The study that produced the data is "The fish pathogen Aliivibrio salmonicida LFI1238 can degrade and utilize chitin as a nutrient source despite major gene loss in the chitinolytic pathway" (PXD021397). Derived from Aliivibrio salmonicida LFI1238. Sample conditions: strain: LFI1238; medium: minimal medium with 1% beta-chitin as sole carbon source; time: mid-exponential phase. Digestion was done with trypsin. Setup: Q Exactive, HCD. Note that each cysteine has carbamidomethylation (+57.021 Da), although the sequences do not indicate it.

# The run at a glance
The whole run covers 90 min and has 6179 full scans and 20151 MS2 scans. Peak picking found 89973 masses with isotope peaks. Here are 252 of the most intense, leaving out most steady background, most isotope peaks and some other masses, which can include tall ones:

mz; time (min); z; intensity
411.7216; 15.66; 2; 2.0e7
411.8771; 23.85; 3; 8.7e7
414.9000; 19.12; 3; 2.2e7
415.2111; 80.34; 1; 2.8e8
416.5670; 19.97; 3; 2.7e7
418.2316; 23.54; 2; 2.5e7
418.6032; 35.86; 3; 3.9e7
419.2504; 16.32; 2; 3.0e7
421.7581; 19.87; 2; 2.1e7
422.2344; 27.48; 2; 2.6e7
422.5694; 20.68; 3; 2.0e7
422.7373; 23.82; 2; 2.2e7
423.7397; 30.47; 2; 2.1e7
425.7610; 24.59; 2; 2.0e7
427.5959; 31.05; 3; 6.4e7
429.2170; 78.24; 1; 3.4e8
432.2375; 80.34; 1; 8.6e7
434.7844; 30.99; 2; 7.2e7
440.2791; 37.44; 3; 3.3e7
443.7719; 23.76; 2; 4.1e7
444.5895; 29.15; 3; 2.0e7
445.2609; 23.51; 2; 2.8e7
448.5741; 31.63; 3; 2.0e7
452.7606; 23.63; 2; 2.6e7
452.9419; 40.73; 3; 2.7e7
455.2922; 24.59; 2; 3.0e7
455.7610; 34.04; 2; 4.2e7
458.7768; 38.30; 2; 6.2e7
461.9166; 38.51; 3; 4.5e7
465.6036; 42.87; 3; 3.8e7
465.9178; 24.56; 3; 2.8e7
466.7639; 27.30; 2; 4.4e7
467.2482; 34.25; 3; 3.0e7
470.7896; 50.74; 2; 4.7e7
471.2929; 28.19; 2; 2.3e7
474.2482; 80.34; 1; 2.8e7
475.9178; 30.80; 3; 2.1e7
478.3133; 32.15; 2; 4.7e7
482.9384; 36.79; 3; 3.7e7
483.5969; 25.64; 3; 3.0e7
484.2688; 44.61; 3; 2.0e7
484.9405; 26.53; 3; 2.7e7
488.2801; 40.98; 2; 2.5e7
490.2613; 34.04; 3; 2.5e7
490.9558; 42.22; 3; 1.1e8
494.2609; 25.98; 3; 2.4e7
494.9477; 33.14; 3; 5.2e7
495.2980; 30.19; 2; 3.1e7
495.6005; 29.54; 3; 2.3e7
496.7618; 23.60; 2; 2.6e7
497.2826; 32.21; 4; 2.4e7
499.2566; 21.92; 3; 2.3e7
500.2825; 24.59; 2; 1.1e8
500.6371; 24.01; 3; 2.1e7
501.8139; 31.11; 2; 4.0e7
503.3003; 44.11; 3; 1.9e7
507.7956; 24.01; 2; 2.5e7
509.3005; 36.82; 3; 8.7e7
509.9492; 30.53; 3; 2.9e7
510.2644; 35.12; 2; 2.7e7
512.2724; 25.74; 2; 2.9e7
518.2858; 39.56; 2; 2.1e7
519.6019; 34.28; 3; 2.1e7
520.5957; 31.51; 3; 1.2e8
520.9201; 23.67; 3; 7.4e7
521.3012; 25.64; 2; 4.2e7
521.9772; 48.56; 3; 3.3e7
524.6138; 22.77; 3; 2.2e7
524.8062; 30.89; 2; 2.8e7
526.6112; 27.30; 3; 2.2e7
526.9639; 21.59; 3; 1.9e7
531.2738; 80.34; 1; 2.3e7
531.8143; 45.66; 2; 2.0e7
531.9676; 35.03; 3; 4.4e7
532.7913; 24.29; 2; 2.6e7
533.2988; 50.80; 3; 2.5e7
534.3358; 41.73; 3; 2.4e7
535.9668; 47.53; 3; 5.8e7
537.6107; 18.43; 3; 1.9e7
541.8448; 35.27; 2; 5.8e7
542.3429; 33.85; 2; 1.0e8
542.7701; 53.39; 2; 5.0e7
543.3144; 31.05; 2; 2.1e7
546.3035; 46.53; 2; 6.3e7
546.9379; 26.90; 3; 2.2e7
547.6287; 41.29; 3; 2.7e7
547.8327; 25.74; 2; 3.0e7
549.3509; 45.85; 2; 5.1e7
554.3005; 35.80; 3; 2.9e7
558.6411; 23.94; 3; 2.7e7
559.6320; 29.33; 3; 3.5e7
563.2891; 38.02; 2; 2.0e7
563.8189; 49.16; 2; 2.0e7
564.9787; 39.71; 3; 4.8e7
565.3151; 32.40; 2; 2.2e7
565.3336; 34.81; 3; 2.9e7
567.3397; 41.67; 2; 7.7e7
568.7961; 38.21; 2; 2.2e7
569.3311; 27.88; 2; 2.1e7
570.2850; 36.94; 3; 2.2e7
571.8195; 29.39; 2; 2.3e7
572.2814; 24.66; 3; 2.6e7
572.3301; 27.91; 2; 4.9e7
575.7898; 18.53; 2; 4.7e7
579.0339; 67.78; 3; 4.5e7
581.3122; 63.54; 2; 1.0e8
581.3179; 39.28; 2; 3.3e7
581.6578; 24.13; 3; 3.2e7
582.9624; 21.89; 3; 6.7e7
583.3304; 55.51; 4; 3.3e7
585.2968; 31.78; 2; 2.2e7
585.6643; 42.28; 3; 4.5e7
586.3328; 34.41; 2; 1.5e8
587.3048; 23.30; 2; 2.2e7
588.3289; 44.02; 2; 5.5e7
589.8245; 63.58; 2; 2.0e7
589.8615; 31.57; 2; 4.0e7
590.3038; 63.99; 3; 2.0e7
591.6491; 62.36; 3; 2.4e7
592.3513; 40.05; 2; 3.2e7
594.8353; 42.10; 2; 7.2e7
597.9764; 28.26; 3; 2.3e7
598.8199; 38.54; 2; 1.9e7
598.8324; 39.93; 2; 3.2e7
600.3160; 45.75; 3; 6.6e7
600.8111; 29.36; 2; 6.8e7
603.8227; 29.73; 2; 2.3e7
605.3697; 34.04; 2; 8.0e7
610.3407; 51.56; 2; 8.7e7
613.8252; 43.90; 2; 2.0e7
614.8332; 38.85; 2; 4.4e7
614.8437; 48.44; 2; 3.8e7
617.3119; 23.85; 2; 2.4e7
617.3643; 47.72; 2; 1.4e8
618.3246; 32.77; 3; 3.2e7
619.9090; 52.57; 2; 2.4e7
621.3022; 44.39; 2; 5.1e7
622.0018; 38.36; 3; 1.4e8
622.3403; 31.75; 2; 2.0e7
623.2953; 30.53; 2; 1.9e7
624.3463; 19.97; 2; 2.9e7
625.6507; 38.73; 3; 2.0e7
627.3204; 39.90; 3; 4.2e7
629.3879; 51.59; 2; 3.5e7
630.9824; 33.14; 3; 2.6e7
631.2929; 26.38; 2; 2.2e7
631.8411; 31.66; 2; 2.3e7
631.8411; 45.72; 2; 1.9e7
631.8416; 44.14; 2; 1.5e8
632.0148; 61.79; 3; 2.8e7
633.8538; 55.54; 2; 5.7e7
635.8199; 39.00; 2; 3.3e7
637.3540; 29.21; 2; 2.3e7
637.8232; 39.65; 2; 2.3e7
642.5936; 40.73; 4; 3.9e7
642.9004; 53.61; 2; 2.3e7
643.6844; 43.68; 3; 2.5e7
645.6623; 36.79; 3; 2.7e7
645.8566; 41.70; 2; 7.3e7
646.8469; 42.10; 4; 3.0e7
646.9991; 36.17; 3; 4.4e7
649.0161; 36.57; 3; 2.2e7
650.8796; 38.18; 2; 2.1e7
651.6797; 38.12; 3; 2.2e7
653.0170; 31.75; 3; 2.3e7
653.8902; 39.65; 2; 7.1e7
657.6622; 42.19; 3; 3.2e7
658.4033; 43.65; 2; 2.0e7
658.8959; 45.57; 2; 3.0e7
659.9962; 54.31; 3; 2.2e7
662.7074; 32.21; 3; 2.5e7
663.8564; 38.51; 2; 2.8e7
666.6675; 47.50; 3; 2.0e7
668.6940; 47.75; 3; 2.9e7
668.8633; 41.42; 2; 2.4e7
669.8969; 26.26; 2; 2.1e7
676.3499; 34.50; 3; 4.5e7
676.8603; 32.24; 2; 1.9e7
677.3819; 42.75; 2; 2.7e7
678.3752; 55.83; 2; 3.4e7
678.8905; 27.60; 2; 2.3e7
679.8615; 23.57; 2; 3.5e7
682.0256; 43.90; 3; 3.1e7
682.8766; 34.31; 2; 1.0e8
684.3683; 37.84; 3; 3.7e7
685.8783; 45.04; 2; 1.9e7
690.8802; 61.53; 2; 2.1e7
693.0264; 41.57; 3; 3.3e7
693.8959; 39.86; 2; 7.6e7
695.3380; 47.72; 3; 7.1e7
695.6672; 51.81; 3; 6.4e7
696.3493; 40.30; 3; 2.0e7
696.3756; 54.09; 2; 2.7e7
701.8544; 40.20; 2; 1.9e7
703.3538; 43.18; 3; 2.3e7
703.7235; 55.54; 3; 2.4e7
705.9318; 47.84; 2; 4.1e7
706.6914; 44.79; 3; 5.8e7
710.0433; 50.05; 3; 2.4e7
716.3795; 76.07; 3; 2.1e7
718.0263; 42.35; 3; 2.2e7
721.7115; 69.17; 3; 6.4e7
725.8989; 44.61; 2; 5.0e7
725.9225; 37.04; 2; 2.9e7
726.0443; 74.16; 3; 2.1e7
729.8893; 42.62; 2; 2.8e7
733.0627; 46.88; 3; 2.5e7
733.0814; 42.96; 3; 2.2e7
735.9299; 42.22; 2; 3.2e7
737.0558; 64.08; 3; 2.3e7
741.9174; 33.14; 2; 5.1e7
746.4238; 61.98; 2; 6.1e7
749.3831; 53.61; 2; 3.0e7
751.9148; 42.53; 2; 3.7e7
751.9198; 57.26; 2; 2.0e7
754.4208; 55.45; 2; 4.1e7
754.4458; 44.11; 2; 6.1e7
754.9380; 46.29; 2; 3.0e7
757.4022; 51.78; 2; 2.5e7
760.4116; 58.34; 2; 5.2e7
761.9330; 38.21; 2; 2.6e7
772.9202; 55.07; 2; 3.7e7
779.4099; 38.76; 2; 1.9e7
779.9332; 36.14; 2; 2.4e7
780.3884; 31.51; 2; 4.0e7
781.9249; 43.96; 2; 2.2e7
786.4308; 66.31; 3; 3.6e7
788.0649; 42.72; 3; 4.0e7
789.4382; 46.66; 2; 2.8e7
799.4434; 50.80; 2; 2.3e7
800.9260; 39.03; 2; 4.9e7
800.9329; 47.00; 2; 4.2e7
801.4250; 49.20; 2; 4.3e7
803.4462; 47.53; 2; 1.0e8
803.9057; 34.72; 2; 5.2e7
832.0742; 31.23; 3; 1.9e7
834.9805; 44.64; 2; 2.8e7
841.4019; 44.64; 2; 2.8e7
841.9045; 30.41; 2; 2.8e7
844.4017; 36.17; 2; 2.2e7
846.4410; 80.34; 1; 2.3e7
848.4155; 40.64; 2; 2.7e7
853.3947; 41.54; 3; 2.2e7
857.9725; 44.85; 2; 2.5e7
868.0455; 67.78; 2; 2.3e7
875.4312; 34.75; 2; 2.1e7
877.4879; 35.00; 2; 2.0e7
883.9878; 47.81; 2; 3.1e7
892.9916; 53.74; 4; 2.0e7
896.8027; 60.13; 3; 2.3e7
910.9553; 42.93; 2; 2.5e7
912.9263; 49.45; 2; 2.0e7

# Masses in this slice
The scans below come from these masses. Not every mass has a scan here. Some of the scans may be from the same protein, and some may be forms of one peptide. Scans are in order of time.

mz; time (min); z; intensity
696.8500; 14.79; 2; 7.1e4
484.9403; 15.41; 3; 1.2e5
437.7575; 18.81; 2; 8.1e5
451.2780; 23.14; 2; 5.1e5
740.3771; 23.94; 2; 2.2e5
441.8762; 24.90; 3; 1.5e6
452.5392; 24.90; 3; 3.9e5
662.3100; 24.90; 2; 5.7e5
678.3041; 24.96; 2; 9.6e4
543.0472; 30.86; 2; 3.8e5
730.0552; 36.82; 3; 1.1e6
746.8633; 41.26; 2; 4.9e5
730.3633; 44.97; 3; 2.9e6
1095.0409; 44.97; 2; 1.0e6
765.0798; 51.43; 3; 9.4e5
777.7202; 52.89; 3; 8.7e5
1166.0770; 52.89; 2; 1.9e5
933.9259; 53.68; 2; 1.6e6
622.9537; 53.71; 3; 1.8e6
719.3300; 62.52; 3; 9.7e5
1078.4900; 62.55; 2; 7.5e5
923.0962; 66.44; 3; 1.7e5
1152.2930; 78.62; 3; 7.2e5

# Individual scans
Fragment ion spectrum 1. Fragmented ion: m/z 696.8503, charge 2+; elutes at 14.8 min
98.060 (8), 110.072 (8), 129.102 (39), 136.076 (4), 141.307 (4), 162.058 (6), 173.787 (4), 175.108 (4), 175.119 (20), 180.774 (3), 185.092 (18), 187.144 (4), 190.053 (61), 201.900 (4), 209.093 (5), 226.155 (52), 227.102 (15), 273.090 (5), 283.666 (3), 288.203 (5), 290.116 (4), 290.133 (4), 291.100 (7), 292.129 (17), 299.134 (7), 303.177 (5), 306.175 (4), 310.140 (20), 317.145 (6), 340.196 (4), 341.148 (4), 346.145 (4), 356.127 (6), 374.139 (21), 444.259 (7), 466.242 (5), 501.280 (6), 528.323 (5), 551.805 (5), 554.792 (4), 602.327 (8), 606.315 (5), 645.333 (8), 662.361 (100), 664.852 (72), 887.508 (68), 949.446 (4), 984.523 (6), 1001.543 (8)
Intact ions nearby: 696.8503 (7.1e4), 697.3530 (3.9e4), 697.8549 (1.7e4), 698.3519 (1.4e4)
Best candidate: [Acetyl]-M[Oxidation]TTNPKPVYQR
Certainty: high
Competing matches: nothing close
Interpreted peaks:
136.076	immonium Y
162.058	a1
175.119	y1
190.053	b1
226.155	internal-PK
227.102	b2-CH4SO
273.090	b2-H2O
291.100	b2
292.129	internal-YQ
299.134	internal-TTN-H2O
303.177	y2
317.145	internal-TTN
340.196	internal-NPK
374.139	b3-H2O
444.259	y7++
466.242	y3
501.280	y8++
551.805	y9++
602.327	y10++
645.333	y5-NH3
662.361	y5
664.852	precursor-CH4SO++
887.508	y7
984.523	y8-NH3
1001.543	y8

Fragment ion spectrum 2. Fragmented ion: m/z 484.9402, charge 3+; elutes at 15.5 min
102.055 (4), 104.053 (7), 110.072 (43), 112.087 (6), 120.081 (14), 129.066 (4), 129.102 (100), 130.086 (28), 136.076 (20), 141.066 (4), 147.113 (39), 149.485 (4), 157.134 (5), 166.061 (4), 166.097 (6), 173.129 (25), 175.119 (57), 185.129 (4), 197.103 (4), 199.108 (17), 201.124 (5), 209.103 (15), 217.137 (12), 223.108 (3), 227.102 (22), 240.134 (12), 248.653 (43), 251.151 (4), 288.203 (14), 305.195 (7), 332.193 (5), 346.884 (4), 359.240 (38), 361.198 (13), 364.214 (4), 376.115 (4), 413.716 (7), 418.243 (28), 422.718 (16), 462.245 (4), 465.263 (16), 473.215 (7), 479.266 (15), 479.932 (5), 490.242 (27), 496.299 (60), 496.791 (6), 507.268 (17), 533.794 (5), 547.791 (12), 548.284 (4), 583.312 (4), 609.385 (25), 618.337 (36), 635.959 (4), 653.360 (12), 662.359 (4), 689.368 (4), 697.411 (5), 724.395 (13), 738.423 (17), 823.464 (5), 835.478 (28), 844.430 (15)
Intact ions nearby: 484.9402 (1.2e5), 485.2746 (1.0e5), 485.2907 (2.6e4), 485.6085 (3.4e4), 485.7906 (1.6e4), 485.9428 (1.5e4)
Best candidate: RGFEKPEIHAIR
Certainty: high
Competing matches: nothing close
Interpreted peaks:
102.055	immonium E
110.072	immonium H
112.087	immonium R-NH3
120.081	immonium F
157.134	internal-AI-CO
175.119	y1
185.129	internal-AI
197.103	b2-NH3
199.108	internal-PE-CO
209.103	internal-HA
227.102	internal-PE
248.653	y4++
251.151	internal-IH
288.203	y2
305.195	y5++
359.240	y3
361.198	b3
413.716	b7-H2O++
418.243	y7++
422.718	b7++
462.245	a4
473.215	b4-NH3
479.266	b8++
490.242	b4
496.299	y4
547.791	b9++
548.284	internal-PEIHA
583.312	b10++
609.385	y5
618.337	b5
738.423	y6
835.478	y7
844.430	b7

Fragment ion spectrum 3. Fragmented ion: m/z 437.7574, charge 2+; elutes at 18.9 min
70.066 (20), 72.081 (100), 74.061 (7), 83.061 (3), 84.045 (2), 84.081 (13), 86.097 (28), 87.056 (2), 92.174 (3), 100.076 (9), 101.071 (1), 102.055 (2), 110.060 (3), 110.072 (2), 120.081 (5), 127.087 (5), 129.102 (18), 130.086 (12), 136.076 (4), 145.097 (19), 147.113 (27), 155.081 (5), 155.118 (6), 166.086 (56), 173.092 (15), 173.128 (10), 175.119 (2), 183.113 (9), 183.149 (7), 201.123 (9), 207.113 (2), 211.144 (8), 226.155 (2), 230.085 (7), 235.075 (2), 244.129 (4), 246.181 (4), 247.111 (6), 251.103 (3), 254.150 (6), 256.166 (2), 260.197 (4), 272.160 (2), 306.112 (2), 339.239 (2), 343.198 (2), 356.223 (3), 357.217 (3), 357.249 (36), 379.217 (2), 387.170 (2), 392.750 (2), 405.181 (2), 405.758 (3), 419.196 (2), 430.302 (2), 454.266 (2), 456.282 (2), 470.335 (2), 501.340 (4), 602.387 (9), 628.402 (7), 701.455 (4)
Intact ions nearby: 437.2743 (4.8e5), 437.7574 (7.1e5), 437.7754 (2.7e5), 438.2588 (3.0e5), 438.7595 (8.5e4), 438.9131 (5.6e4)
Best candidate: VM[Oxidation]SAIPLK
Certainty: high
Competing matches: nothing close
Interpreted peaks:
70.066	immonium P
72.081	immonium V
84.081	immonium K-NH3
86.097	immonium L/I
129.102	y1-H2O
130.086	y1-NH3
147.113	y1
183.113	b2-CH4SO
183.149	internal-IP-CO
211.144	internal-IP
235.075	internal-M[Oxidation]S
247.111	b2
260.197	y2
306.112	internal-M[Oxidation]SA
339.239	y3-H2O
357.249	y3
379.217	y7-H2O++
387.170	b4-H2O
405.181	b4
405.758	precursor-CH4SO++
419.196	internal-M[Oxidation]SAI
454.266	b5-CH4SO
470.335	y4
628.402	y6
Probably co-isolated: ATVTAALVK/2 at m/z 437.27, with b2 173.092, y2 246.181, b3 272.160, y4 430.302, y5 501.340, y6 602.387, y7 701.455

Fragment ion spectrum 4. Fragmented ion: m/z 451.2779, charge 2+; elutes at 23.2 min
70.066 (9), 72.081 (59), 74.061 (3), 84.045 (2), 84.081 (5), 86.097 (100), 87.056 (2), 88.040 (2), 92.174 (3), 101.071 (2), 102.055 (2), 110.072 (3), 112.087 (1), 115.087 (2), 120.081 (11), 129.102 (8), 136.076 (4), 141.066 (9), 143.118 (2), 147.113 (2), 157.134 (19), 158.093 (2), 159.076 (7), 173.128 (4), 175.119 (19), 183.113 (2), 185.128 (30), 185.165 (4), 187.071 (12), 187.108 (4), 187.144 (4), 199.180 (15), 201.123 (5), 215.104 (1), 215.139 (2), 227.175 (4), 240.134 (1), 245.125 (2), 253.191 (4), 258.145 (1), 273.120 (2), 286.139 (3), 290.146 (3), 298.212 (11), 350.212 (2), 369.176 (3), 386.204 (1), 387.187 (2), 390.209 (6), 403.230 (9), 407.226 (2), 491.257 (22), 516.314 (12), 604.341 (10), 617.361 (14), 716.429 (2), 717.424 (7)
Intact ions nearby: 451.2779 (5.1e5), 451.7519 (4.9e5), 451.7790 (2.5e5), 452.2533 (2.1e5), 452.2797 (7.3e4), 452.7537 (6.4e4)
Best candidate: LALITGASR
Certainty: high
Competing matches: nothing close
Interpreted peaks:
74.061	immonium T
86.097	immonium L/I
112.087	immonium R-NH3
141.066	internal-TG-H2O
157.134	a2
158.093	y1-NH3
159.076	internal-TG
175.119	y1
185.128	b2
187.144	internal-IT-CO
199.180	internal-LI-CO
215.139	internal-IT
227.175	internal-LI
245.125	y2-NH3
298.212	b3
350.212	y7-H2O++
390.209	y4
491.257	y5
604.341	y6
717.424	y7
Probably co-isolated: ADVTILDR/2 at m/z 451.75, with b2 187.071, b3 286.139, y2 290.146, b4 387.187, y3 403.230, y4 516.314, y5 617.361, y6 716.429

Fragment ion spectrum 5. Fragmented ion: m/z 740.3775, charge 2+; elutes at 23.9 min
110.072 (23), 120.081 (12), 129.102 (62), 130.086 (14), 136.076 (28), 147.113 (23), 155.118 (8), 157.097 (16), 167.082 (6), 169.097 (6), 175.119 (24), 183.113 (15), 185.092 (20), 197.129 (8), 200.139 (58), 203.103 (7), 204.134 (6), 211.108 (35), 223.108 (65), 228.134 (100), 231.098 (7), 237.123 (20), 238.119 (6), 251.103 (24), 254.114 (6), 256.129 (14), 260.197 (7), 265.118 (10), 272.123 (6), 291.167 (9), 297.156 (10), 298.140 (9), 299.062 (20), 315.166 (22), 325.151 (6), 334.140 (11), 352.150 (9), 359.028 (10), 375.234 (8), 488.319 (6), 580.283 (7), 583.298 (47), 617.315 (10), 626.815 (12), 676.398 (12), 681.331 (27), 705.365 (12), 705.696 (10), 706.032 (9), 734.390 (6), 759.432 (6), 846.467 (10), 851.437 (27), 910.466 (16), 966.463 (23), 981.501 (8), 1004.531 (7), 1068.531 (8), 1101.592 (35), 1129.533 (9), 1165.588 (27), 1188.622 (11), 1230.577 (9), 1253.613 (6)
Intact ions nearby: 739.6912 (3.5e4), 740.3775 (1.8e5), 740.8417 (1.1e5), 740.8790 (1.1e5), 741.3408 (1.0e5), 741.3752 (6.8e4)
Best candidate: NLSPSASM[Oxidation]STLSIR
Certainty: high
Competing matches: nothing close
Interpreted peaks:
175.119	y1
200.139	a2
211.108	b2-NH3
228.134	b2
238.119	internal-PSA-H2O
254.114	internal-SPS-H2O
256.129	internal-PSA
272.123	internal-SPS
297.156	b3-H2O
298.140	b3-NH3
315.166	b3
375.234	y3
488.319	y4
583.298	y11++
626.815	y12++
676.398	y6
759.432	y7-CH4SO
846.467	y8-CH4SO
910.466	y8
981.501	y9
1004.531	y10-CH4SO
1068.531	y10
1101.592	y11-CH4SO
1165.588	y11
1188.622	y12-CH4SO

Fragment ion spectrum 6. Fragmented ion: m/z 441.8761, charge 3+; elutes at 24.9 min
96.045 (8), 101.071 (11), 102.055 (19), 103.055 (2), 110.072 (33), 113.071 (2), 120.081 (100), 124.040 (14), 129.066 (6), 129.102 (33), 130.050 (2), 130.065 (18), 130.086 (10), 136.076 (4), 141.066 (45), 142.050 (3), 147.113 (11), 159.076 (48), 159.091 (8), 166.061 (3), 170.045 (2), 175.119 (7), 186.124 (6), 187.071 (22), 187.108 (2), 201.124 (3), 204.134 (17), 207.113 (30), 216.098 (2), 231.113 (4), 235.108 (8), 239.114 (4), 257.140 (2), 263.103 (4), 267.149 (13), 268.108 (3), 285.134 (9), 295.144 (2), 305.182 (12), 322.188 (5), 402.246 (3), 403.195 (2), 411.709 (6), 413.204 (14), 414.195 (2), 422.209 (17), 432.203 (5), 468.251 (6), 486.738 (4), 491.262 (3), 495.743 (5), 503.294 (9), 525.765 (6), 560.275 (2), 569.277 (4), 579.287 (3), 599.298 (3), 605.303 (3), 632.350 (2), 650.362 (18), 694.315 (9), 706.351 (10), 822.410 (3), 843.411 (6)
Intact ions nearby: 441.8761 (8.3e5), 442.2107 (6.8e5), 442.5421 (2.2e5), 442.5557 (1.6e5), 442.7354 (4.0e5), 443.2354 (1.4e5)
Best candidate: GEFFHTNWTGK
Certainty: high
Competing matches: nothing close
Interpreted peaks:
102.055	immonium E
110.072	immonium H
120.081	immonium F
129.102	y1-H2O
130.086	y1-NH3
147.113	y1
159.076	a2
159.091	immonium W
186.124	y2-H2O
187.071	b2
187.108	y2-NH3
204.134	y2
216.098	internal-TN
239.114	internal-HT
257.140	internal-FH-CO
267.149	internal-FF-CO
285.134	internal-FH
295.144	internal-FF
305.182	y3
413.204	y7-H2O++
422.209	y7++
432.203	internal-FFH
486.738	y8-H2O++
491.262	y4
495.743	y8++
560.275	y9-H2O++
569.277	y9++
605.303	y5
706.351	y6
843.411	y7

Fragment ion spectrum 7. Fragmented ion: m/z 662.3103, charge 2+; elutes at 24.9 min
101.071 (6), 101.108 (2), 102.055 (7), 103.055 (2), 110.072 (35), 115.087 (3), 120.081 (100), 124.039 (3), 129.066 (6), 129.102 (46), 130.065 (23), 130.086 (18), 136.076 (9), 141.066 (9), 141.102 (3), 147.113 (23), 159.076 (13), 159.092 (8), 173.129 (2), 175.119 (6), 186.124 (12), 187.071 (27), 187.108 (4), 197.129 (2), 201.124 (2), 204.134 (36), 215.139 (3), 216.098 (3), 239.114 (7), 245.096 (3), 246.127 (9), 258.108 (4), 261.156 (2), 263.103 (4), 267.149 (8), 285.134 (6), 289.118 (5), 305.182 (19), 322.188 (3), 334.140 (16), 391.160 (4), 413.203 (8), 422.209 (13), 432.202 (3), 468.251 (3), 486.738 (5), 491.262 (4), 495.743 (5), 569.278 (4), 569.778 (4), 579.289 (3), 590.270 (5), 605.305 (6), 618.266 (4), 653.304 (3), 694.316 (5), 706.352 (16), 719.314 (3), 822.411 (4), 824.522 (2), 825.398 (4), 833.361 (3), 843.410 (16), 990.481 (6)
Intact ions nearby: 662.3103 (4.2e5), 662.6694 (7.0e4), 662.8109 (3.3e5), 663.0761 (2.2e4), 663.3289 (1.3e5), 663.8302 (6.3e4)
The same neutral mass as scan 6, at another charge and at about the same time. The peaks in common include scan 6's y3, y4, y5, y6, y7, y7++, y8++ and y9++.
Best candidate: GEFFHTNWTGK
Certainty: high
Competing matches: nothing close
Interpreted peaks:
101.108	immonium K
102.055	immonium E
110.072	immonium H
120.081	immonium F
129.102	y1-H2O
130.086	y1-NH3
147.113	y1
159.076	a2
159.092	immonium W
186.124	y2-H2O
187.071	b2
187.108	y2-NH3
204.134	y2
216.098	internal-TN
239.114	internal-HT
285.134	internal-FH
305.182	y3
334.140	b3
413.203	y7-H2O++
422.209	y7++
432.202	internal-FFH
486.738	y8-H2O++
491.262	y4
495.743	y8++
569.278	y9++
569.778	y9++ M+1
590.270	a5
605.305	y5
618.266	b5
653.304	precursor-H2O++
706.352	y6
719.314	b6
825.398	y7-H2O
833.361	b7
843.410	y7
990.481	y8

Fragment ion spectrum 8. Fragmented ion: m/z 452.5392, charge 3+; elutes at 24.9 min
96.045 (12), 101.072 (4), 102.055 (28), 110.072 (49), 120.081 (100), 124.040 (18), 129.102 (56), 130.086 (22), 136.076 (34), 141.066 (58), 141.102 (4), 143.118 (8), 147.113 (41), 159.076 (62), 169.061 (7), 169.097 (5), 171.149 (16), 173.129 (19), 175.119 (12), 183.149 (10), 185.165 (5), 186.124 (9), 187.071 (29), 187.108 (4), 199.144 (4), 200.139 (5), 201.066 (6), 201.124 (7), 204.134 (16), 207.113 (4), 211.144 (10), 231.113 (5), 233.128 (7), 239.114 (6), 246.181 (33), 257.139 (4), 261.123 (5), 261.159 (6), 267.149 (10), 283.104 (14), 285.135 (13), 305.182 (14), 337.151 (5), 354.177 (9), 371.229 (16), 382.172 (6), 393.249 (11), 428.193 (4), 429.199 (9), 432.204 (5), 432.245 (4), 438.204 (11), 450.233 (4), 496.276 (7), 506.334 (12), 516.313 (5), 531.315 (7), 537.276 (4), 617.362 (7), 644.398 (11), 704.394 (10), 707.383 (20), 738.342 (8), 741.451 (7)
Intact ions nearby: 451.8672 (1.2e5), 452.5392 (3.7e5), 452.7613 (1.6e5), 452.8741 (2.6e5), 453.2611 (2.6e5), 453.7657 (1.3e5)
Against scan 6, this peptide measures about 31.99 Da heavier. The peaks in common include scan 6's b2, y1, y2 and y3. Shifted by that mass, divided by the ion's charge: that scan's y6 to 738.342, y7++ to 438.204.
Best candidate: GEFFHTNW[Dioxidation]TGK
Certainty: fairly high
Competing matches: nothing close
Interpreted peaks:
102.055	immonium E
110.072	immonium H
120.081	immonium F
129.102	y1-H2O
130.086	y1-NH3
147.113	y1
159.076	a2
169.061	b2-H2O
186.124	y2-H2O
187.071	b2
187.108	y2-NH3
204.134	y2
305.182	y3
429.199	y7-H2O++
432.204	internal-FFH
438.204	y7++
738.342	y6

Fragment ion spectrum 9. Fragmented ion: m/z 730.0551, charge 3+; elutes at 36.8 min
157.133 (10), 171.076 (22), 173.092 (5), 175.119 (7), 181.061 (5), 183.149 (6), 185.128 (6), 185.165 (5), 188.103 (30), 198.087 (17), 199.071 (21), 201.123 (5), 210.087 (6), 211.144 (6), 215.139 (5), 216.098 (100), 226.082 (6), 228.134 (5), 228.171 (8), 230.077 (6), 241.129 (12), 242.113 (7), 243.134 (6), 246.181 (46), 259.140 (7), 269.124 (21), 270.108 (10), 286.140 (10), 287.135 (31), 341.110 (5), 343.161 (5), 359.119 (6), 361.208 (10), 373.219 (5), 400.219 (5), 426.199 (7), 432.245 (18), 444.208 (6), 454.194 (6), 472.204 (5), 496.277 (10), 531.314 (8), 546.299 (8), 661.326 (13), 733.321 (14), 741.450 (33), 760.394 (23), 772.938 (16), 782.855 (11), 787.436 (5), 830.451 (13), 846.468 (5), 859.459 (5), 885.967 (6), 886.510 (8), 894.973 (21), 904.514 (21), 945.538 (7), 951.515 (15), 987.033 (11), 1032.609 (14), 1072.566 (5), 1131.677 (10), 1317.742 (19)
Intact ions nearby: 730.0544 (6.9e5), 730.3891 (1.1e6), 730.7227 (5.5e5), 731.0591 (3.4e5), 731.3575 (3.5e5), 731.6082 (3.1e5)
Best candidate: no confident match

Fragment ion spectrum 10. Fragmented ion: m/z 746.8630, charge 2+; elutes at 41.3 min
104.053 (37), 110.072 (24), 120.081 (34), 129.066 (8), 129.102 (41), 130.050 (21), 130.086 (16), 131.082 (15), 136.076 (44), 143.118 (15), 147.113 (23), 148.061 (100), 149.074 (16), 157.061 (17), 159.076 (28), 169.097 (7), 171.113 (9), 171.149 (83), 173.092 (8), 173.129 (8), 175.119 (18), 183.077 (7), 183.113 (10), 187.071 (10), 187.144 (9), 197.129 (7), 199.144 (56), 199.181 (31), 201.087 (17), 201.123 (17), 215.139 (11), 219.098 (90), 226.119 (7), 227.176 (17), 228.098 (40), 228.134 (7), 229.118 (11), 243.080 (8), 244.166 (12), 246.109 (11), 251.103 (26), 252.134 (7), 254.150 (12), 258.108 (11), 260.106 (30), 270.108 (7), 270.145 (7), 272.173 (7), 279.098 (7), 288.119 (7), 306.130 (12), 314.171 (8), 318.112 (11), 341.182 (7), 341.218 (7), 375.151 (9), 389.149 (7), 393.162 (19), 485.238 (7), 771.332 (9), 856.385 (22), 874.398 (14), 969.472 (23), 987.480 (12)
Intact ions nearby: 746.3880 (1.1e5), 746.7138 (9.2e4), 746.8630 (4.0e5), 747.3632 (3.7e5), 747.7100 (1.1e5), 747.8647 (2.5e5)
Best candidate: VVMGEAEGTLISSAE
Certainty: high
Competing matches: nothing close
Interpreted peaks:
104.053	immonium M
130.050	y1-H2O
131.082	internal-GT-CO
148.061	y1
159.076	internal-GT
171.149	a2
173.129	internal-IS-CO
183.113	internal-IS-H2O
187.071	internal-GE
187.144	internal-TL-CO
197.129	internal-TL-H2O
199.144	b2
199.181	internal-LI-CO
201.087	y2-H2O
201.123	internal-IS
215.139	internal-TL
219.098	y2
227.176	internal-LI
228.098	internal-SSA-H2O
246.109	internal-SSA
258.108	internal-GEA
288.119	y3-H2O
306.130	y3
318.112	internal-MGE
375.151	y4-H2O
389.149	internal-MGEA
393.162	y4
856.385	b9-H2O
874.398	b9
969.472	b10-H2O
987.480	b10

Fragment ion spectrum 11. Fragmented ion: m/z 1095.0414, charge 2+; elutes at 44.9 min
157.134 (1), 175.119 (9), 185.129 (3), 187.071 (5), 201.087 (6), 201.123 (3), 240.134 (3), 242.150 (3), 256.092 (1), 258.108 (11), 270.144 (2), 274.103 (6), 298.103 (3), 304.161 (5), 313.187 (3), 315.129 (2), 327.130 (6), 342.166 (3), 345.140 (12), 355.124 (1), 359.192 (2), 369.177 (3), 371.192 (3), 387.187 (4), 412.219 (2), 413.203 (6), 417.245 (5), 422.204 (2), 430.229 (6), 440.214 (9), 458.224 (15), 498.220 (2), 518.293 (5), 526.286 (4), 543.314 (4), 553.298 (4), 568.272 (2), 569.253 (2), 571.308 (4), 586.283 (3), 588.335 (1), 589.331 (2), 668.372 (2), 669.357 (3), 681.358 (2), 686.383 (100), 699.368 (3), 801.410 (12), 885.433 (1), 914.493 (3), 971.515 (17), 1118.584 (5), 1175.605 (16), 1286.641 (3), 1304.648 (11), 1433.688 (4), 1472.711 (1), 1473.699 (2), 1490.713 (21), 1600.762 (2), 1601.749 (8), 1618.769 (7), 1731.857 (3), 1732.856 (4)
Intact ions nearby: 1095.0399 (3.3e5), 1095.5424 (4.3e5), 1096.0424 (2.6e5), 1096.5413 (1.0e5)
Best candidate: LSGEALQGEEGFGIDPATLER
Certainty: high
Competing matches: nothing close
Interpreted peaks:
157.134	internal-AL-CO
175.119	y1
185.129	internal-AL
187.071	internal-GE
201.087	internal-EA
201.123	b2
240.134	b3-H2O
242.150	internal-LQ
256.092	internal-SGE-H2O
258.108	internal-GEA
270.144	internal-PAT
274.103	internal-SGE
304.161	y2
313.187	internal-ALQ
315.129	internal-QGE
345.140	internal-SGEA
359.192	a4
369.177	b4-H2O
371.192	internal-GEAL
387.187	b4
417.245	y3
430.229	a5
440.214	b5-H2O
458.224	b5
518.293	y4
543.314	a6
553.298	b6-H2O
571.308	b6
589.331	y5
668.372	y6-H2O
669.357	y6-NH3
681.358	b7-H2O
686.383	y6
699.368	b7
801.410	y7
885.433	b9
914.493	y8
971.515	y9
1118.584	y10
1175.605	y11
1286.641	y12-H2O
1304.648	y12
1433.688	y13
1472.711	y14-H2O
1490.713	y14
1600.762	b16
1601.749	y15-NH3
1618.769	y15
1731.857	y16
1732.856	y16 M+1

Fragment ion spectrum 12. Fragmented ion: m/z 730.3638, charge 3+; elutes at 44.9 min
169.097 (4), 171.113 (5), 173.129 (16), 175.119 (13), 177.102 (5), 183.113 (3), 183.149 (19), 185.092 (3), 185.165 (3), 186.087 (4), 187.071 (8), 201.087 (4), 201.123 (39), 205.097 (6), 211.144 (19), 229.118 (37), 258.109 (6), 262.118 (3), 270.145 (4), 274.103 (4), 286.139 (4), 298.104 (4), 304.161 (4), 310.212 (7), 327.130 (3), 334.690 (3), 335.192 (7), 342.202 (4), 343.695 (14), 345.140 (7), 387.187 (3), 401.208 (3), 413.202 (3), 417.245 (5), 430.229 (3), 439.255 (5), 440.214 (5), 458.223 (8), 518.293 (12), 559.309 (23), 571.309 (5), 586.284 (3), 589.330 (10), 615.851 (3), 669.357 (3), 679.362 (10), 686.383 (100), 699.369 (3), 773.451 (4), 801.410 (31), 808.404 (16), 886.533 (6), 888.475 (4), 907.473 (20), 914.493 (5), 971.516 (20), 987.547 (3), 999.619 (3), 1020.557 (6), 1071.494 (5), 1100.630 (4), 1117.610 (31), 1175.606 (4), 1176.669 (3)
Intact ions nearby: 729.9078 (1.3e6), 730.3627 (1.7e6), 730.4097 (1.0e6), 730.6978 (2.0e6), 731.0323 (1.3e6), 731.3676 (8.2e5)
The same neutral mass as scan 11, at another charge and at about the same time. Shared peaks include that scan's y3, y4, y5, y6, y7, y8, y9 and y11.
Best candidate: LSGEALQGEEGFGIDPATLER
Certainty: high
Competing matches: nothing close
Interpreted peaks:
169.097	internal-PA
171.113	internal-GI
173.129	a2
175.119	y1
177.102	internal-GF-CO
183.113	b2-H2O
186.087	internal-QG
187.071	internal-GE
201.087	internal-EA
201.123	b2
205.097	internal-GF
258.109	internal-GEA
262.118	internal-GFG
270.145	internal-PAT
274.103	internal-SGE
286.139	internal-GID
304.161	y2
334.690	y6-H2O++
343.695	y6++
345.140	internal-SGEA
387.187	b4
401.208	y7++
417.245	y3
430.229	a5
440.214	b5-H2O
458.223	b5
518.293	y4
571.309	b6
589.330	y5
669.357	y6-NH3
686.383	y6
699.369	b7
801.410	y7
914.493	y8
971.516	y9
1071.494	b11
1175.606	y11
Probably co-isolated: DLLPLVEGSTVSTK/2 at m/z 729.91, with b2 229.118, y3 335.192, b3 342.202, b4 439.255, y7 679.362, y8 808.404, y9 907.473, y10 1020.557, y11 1117.610

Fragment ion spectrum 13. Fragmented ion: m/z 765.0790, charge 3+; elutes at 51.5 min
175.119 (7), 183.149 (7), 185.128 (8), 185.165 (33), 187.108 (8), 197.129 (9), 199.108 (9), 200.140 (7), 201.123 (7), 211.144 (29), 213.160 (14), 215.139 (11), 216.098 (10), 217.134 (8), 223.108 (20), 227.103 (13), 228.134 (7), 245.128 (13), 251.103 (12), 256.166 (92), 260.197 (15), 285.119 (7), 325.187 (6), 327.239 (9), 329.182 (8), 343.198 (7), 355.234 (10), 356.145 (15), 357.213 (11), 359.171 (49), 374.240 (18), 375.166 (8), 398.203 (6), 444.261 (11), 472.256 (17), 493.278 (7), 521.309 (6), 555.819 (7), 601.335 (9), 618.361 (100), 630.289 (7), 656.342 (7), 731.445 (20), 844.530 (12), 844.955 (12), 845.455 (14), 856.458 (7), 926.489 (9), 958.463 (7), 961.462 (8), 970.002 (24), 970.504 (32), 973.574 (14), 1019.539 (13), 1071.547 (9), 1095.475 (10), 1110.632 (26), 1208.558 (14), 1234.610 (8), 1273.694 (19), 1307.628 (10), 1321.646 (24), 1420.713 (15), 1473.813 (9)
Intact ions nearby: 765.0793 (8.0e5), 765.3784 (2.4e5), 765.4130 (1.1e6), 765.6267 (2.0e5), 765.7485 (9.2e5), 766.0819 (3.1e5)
Best candidate: AAIVSYSQSLYHELLPFNIK
Certainty: high
Competing matches: nothing close
Interpreted peaks:
183.149	internal-LP-CO
185.128	internal-AI
185.165	internal-IV-CO
187.108	internal-VS
200.140	internal-NI-CO
201.123	internal-SL
211.144	internal-LP
213.160	internal-IV
216.098	internal-SQ
217.134	internal-PF-CO
223.108	internal-SY-CO
228.134	internal-NI
245.128	internal-PF
251.103	internal-SY
256.166	b3
260.197	y2
327.239	a4
329.182	internal-QSL
355.234	b4
357.213	y3-NH3
359.171	internal-PFN
374.240	y3
472.256	internal-LPFN
493.278	internal-HELL
521.309	y4
555.819	y9++
601.335	y5-NH3
618.361	y5
731.445	y6
844.530	y7
844.955	y14++
845.455	y14++ M+1
926.489	y15++
970.002	y16++
970.504	y16++ M+1
973.574	y8
1019.539	y17++
1110.632	y9
1273.694	y10
1473.813	y12

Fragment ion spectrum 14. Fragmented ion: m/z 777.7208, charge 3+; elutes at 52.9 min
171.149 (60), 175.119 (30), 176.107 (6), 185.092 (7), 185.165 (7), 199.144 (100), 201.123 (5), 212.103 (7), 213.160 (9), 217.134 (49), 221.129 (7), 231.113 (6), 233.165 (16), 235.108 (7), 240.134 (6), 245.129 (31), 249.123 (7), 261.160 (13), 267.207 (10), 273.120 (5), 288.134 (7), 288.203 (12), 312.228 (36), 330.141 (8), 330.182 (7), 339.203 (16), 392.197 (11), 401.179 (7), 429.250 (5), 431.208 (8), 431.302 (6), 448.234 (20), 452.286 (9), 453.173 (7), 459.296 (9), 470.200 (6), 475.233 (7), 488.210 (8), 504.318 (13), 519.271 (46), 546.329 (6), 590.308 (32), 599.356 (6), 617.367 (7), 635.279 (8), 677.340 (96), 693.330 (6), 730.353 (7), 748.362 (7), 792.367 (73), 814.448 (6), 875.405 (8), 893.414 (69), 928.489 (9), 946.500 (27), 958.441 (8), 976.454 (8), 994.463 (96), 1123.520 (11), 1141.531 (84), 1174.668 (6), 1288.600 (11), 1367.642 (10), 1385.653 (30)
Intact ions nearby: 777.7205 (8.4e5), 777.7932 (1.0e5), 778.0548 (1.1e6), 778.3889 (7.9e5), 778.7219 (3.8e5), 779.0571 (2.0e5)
Best candidate: VVIFSAGTGNPFFTTDSAACLR
Certainty: high
Competing matches: nothing close
Interpreted peaks:
171.149	a2
175.119	y1
185.165	internal-VI-CO
199.144	b2
212.103	internal-NP
213.160	internal-VI
217.134	internal-PF-CO
221.129	internal-FT-CO
231.113	internal-FT-H2O
233.165	internal-IF-CO
235.108	internal-FS
245.129	internal-PF
249.123	internal-FT
261.160	internal-IF
273.120	internal-TGN
288.203	y2
312.228	b3
330.141	internal-GTGN
392.197	internal-PFF
431.208	y3-NH3
431.302	a4
448.234	y3
459.296	b4
519.271	y4
546.329	b5
590.308	y5
599.356	b6-H2O
617.367	b6
677.340	y6
693.330	y12++
792.367	y7
814.448	b9-H2O
875.405	y8-H2O
893.414	y8
928.489	b10-H2O
946.500	b10
976.454	y9-H2O
994.463	y9
1123.520	y10-H2O
1141.531	y10
1288.600	y11
1367.642	y12-H2O
1385.653	y12

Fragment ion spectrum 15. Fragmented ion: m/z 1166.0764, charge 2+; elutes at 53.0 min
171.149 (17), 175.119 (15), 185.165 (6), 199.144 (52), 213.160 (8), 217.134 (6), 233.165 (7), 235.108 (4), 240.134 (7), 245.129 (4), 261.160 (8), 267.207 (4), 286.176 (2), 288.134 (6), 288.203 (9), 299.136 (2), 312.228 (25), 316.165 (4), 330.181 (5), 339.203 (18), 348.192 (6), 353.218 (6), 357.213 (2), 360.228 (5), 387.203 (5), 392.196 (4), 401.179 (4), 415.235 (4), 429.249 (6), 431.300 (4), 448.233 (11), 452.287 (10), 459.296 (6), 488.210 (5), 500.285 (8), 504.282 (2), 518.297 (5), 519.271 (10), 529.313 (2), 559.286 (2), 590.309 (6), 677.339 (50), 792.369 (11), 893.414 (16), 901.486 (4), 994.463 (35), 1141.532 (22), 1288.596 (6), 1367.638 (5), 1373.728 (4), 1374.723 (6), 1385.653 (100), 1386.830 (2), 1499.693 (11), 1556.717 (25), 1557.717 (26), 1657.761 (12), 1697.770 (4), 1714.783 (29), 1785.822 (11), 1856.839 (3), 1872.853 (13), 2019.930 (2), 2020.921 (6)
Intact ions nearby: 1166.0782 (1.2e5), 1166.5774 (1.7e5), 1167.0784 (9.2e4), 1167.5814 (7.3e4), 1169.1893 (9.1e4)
The same neutral mass as scan 14, in a different charge state and at about the same time. Recurring here: scan 14's y5, y6, y7, y8, y9, y10, y11 and y12.
Best candidate: VVIFSAGTGNPFFTTDSAACLR
Certainty: high
Competing matches: nothing close
Interpreted peaks:
171.149	a2
175.119	y1
185.165	internal-VI-CO
199.144	b2
213.160	internal-VI
217.134	internal-PF-CO
233.165	internal-IF-CO
235.108	internal-FS
245.129	internal-PF
261.160	internal-IF
288.203	y2
312.228	b3
330.181	internal-IFS-H2O
348.192	internal-IFS
360.228	internal-VIF
392.196	internal-PFF
431.300	a4
448.233	y3
459.296	b4
519.271	y4
590.309	y5
677.339	y6
792.369	y7
893.414	y8
994.463	y9
1141.532	y10
1288.596	y11
1367.638	y12-H2O
1385.653	y12
1499.693	y13
1556.717	y14
1557.717	y14 M+1
1657.761	y15
1697.770	y16-NH3
1714.783	y16
1785.822	y17
1872.853	y18
2019.930	y19

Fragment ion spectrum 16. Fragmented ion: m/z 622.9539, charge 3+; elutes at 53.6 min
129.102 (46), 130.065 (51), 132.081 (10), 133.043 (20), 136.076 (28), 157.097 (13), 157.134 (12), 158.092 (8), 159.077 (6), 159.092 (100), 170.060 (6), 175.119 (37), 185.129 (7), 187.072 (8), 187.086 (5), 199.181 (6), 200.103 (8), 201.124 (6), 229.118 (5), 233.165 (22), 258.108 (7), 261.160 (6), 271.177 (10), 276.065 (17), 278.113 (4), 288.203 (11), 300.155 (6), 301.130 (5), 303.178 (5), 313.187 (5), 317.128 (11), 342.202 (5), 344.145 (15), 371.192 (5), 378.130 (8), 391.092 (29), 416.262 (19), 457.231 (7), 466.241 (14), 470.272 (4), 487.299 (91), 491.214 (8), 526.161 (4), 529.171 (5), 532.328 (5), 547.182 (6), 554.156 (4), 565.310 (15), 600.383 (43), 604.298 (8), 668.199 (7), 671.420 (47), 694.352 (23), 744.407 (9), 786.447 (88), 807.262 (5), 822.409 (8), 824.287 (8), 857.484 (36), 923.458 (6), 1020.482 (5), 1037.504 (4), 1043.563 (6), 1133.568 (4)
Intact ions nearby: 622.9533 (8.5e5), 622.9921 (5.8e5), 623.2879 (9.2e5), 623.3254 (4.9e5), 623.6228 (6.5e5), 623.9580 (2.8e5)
Best candidate: GVCDDYNWADAIAQLR
Certainty: high
Competing matches: nothing close
Interpreted peaks:
129.102	a2
133.043	immonium C(cam)
136.076	immonium Y
157.097	b2
157.134	internal-AI-CO
158.092	y1-NH3
159.077	internal-AD-CO
159.092	immonium W
175.119	y1
185.129	internal-AI
187.072	internal-AD
200.103	internal-AQ
258.108	internal-ADA
271.177	y2-NH3
276.065	internal-CD
278.113	internal-YN
288.203	y2
300.155	internal-DAI
301.130	internal-NW
313.187	internal-IAQ
317.128	b3
371.192	internal-ADAI
391.092	internal-CDD
416.262	y3
470.272	y4-NH3
487.299	y4
529.171	b5-H2O
547.182	b5
554.156	internal-CDDY
600.383	y5
671.420	y6
786.447	y7
807.262	b7-NH3
824.287	b7
857.484	y8
1043.563	y9
Probably co-isolated: LFDDLILNTQEVYQR/3 at m/z 622.99, with b2 261.160, y2 303.178, y3 466.241, b4 491.214, y4 565.310, b5 604.298, y5 694.352, y6 822.409, y7 923.458, y8 1037.504

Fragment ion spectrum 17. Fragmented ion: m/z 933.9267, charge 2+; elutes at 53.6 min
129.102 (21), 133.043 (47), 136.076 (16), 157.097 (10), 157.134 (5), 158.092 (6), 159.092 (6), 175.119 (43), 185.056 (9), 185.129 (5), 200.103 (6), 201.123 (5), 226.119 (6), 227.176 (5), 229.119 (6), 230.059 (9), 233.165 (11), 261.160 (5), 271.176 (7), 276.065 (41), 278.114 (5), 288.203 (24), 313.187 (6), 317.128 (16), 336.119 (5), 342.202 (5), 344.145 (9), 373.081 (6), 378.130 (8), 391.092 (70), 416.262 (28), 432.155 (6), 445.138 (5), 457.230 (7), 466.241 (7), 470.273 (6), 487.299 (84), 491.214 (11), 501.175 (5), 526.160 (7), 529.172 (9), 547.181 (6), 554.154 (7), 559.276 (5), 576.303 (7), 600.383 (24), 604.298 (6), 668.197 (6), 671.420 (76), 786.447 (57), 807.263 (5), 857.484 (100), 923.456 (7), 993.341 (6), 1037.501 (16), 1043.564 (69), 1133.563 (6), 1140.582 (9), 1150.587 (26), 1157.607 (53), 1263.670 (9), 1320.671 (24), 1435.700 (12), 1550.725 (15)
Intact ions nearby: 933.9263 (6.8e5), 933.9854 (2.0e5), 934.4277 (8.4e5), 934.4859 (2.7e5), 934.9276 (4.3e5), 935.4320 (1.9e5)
The same neutral mass as scan 16, at another charge and at about the same time. The peaks in common include scan 16's y2, y3, y4, y5, y6, y7, y8 and y9.
Best candidate: GVCDDYNWADAIAQLR
Certainty: high
Competing matches: nothing close
Interpreted peaks:
129.102	a2
133.043	immonium C(cam)
136.076	immonium Y
157.097	b2
157.134	internal-AI-CO
158.092	y1-NH3
159.092	immonium W
175.119	y1
185.129	internal-AI
200.103	internal-AQ
271.176	y2-NH3
276.065	internal-CD
278.114	internal-YN
288.203	y2
313.187	internal-IAQ
317.128	b3
391.092	internal-CDD
416.262	y3
432.155	b4
470.273	y4-NH3
487.299	y4
529.172	b5-H2O
547.181	b5
554.154	internal-CDDY
600.383	y5
671.420	y6
786.447	y7
807.263	b7-NH3
857.484	y8
993.341	b8-NH3
1043.564	y9
1140.582	y10-NH3
1157.607	y10
1320.671	y11
1435.700	y12
1550.725	y13
Probably co-isolated: LFDDLILNTQEVYQR/2 at m/z 933.98, with b2 261.160, y3 466.241, b4 491.214, b5 604.298, y7 923.456, y8 1037.501, y9 1150.587, y10 1263.670

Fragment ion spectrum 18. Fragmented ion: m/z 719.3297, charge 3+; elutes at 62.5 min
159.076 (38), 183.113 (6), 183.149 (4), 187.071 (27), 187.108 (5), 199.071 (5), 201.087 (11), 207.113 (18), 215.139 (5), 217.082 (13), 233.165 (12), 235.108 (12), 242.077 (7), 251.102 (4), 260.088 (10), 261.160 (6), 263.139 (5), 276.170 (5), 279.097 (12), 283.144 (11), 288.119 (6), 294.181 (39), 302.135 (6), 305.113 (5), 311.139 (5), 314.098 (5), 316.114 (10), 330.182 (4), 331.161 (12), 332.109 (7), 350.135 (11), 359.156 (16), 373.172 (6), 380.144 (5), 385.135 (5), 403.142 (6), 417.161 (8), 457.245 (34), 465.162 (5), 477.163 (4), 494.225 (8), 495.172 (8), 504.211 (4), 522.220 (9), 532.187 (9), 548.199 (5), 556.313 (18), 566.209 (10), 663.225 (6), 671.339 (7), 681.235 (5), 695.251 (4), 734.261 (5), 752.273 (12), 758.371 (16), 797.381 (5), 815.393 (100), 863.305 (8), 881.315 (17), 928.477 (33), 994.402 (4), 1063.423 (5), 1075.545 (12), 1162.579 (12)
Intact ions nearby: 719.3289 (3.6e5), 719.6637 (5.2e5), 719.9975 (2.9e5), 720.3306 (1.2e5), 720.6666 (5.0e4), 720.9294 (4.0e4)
Best candidate: DAYDTDAELSFLGSDVYFK
Certainty: high
Competing matches: nothing close
Interpreted peaks:
159.076	a2
187.071	b2
199.071	internal-DT-H2O
201.087	internal-AE
207.113	internal-AY-CO
217.082	internal-DT
233.165	internal-FL-CO
235.108	internal-AY
242.077	internal-GSD-H2O
251.102	internal-YD-CO
260.088	internal-GSD
261.160	internal-FL
263.139	internal-VY
276.170	y2-H2O
279.097	internal-YD
283.144	internal-YF-CO
288.119	internal-TDA
294.181	y2
302.135	internal-SDV
311.139	internal-YF
314.098	internal-DTD-H2O
316.114	internal-DAE
332.109	internal-DTD
350.135	b3
359.156	internal-GSDV
373.172	internal-LGSD
380.144	internal-YDT
417.161	internal-TDAE
457.245	y3
465.162	b4
495.172	internal-YDTD
548.199	b5-H2O
556.313	y4
566.209	b5
663.225	b6-H2O
671.339	y5
681.235	b6
734.261	b7-H2O
752.273	b7
758.371	y6
797.381	y7-H2O
815.393	y7
863.305	b8-H2O
881.315	b8
928.477	y8
994.402	b9
1063.423	b10-H2O
1075.545	y9
1162.579	y10

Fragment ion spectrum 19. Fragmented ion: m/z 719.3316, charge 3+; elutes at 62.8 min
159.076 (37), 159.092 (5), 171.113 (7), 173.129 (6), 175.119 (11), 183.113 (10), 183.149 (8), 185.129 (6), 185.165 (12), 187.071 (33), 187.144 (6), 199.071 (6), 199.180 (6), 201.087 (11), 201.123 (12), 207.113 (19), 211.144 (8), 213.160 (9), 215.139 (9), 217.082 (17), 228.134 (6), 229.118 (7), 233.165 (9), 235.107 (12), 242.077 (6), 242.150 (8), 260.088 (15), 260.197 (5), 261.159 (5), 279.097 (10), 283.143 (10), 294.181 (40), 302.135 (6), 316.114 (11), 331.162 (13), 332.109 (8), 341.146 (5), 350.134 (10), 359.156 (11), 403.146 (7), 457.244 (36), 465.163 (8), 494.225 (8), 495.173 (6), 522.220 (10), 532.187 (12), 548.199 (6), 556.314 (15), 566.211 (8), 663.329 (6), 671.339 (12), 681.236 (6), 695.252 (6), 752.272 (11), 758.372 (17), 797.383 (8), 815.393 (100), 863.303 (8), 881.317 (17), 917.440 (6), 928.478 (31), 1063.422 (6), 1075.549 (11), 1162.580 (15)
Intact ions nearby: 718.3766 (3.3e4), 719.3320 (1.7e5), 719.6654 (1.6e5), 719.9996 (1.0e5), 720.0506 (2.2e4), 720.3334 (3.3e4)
Same precursor as scan 18 and at about the same time. Recurring here: scan 18's y3, y4, y5, y6, y7, y8, y9 and y10.
Best candidate: DAYDTDAELSFLGSDVYFK
Certainty: high
Competing matches: nothing close
Interpreted peaks:
159.076	a2
171.113	internal-LG
173.129	internal-LS-CO
183.113	internal-LS-H2O
187.071	b2
199.071	internal-DT-H2O
201.087	internal-AE
201.123	internal-LS
207.113	internal-AY-CO
217.082	internal-DT
233.165	internal-FL-CO
235.107	internal-AY
242.077	internal-GSD-H2O
260.088	internal-GSD
261.159	internal-FL
279.097	internal-YD
294.181	y2
302.135	internal-SDV
316.114	internal-DAE
332.109	internal-DTD
350.134	b3
359.156	internal-GSDV
403.146	internal-DTDA
457.244	y3
465.163	b4
495.173	internal-YDTD
548.199	b5-H2O
556.314	y4
566.211	b5
671.339	y5
681.236	b6
752.272	b7
758.372	y6
797.383	y7-H2O
815.393	y7
863.303	b8-H2O
881.317	b8
928.478	y8
1063.422	b10-H2O
1075.549	y9
1162.580	y10

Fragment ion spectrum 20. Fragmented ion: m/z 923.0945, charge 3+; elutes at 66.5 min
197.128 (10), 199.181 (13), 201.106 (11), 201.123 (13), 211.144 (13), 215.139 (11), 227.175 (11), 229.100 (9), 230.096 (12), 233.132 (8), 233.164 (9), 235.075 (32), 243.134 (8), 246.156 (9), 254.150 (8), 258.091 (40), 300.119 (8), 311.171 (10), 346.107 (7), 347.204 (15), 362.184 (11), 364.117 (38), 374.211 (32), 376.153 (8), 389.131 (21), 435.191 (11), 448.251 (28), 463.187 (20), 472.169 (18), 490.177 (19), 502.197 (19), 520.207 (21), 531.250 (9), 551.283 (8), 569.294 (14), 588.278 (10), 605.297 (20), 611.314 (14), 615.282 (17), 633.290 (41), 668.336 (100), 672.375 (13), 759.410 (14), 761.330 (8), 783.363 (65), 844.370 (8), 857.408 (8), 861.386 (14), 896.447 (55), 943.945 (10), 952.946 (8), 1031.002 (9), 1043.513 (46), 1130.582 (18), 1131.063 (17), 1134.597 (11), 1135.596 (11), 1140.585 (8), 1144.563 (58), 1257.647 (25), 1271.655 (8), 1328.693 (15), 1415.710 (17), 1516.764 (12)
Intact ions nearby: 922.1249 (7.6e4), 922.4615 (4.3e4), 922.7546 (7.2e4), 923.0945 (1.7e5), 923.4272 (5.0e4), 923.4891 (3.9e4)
Best candidate: SM[Oxidation]EVGIPMPCMTSALTFLDGYTTAR at M+2
Certainty: high
Competing matches: nothing close
Interpreted peaks:
197.128	internal-LT-H2O
201.106	internal-PM-CO
211.144	internal-IP
215.139	internal-LT
229.100	internal-PM
230.096	internal-PC-CO
235.075	b2
246.156	y2
258.091	internal-PC
300.119	b3-CH4SO
346.107	b3-H2O
347.204	y3
364.117	b3
376.153	internal-M[Oxidation]EV
389.131	internal-MPC
435.191	a4
448.251	y4
463.187	b4
490.177	internal-PCMT
502.197	b5-H2O
520.207	b5
569.294	b6-CH4SO
605.297	a6
611.314	y5
615.282	b6-H2O
633.290	b6
668.336	y6
783.363	y7
861.386	b8
896.447	y8
943.945	y17-H2O++
952.946	y17++
1043.513	y9
1144.563	y10
1257.647	y11
1328.693	y12
1415.710	y13
1516.764	y14

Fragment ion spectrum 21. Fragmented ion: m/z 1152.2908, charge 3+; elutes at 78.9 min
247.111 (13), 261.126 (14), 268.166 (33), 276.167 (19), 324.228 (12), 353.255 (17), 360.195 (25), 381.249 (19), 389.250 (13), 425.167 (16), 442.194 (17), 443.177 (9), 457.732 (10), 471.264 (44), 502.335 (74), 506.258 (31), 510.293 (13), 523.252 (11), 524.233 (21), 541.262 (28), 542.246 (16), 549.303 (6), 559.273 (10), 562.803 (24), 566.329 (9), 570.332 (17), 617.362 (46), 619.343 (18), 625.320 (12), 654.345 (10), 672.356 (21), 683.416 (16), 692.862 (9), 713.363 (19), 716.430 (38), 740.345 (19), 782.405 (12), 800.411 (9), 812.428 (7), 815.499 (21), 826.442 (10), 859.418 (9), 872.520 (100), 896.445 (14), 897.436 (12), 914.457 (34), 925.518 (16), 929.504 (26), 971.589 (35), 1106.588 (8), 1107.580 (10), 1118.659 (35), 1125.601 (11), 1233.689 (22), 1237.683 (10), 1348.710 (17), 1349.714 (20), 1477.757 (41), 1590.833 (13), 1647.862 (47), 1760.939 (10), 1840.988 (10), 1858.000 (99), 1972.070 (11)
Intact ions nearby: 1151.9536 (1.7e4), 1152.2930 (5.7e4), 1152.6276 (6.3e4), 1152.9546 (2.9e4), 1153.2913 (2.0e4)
Best candidate: not identified
Seems to contain ions of: QTETVLGANPLIM[Oxidation]VLPIGIEDDFVGVVDLLTR/3 at m/z 1151.96, with y2 276.167, y3 389.250, y4 502.335, b5 559.273, y5 617.362, b6 672.356, y6 716.430, b8 800.411, y7 815.499, y8 872.520, b9 914.457, y9 971.589, y10 1118.659, y11 1233.689, b12 1237.683, y12 1348.710, y13 1477.757, y14 1590.833, y15 1647.862, y16 1760.939, y17 1858.000

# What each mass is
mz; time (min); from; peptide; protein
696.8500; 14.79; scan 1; [Acetyl]-M[Oxidation]TTNPKPVYQR; pyrH
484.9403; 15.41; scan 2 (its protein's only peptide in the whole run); RGFEKPEIHAIR; lpxA (rests on one peptide)
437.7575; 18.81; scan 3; VM[Oxidation]SAIPLK; pyrH
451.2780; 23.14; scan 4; LALITGASR; Short chain dehydrogenase (B6EL69)
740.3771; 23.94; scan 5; NLSPSASM[Oxidation]STLSIR; Short chain dehydrogenase (B6EL69)
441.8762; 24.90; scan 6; GEFFHTNWTGK; gnd
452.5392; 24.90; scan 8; GEFFHTNW[Dioxidation]TGK; gnd
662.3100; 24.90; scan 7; GEFFHTNWTGK; gnd
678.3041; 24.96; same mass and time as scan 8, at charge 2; GEFFHTNW[Dioxidation]TGK; gnd
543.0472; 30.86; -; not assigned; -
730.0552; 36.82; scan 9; not assigned; -
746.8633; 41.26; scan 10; VVMGEAEGTLISSAE; pyrH
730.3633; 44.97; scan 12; LSGEALQGEEGFGIDPATLER; pyrH
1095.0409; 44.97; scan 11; LSGEALQGEEGFGIDPATLER; pyrH
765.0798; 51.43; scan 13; AAIVSYSQSLYHELLPFNIK; Short chain dehydrogenase (B6EL69)
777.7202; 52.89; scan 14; VVIFSAGTGNPFFTTDSAACLR; pyrH
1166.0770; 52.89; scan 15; VVIFSAGTGNPFFTTDSAACLR; pyrH
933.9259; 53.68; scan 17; GVCDDYNWADAIAQLR; pyrH
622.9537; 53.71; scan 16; GVCDDYNWADAIAQLR; pyrH
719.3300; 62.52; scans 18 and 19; DAYDTDAELSFLGSDVYFK; gnd
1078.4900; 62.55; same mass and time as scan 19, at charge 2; DAYDTDAELSFLGSDVYFK; gnd
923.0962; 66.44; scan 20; SM[Oxidation]EVGIPMPCMTSALTFLDGYTTAR at M+2; gnd
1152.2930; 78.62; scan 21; not assigned; -

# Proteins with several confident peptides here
- Scans 1, 3, 10, 11, 12, 14, 15, 16 and 17: 6 peptides of Uridylate kinase (pyrH, B6EK55). These scans cover residues 1-11, 16-36, 104-127, 131-152 and 229-243 of its 243 residues.
- Scans 4, 5 and 13: 3 peptides of Short chain dehydrogenase (VSAL_I1484, B6EL69). These scans cover residues 6-14, 159-178 and 217-230 of its 238 residues.
- Scans 6, 7, 8, 18, 19 and 20: 3 peptides of 6-phosphogluconate dehydrogenase, decarboxylating (gnd, B6ERV5). These scans cover residues 376-394, 411-435 and 461-471 of its 482 residues.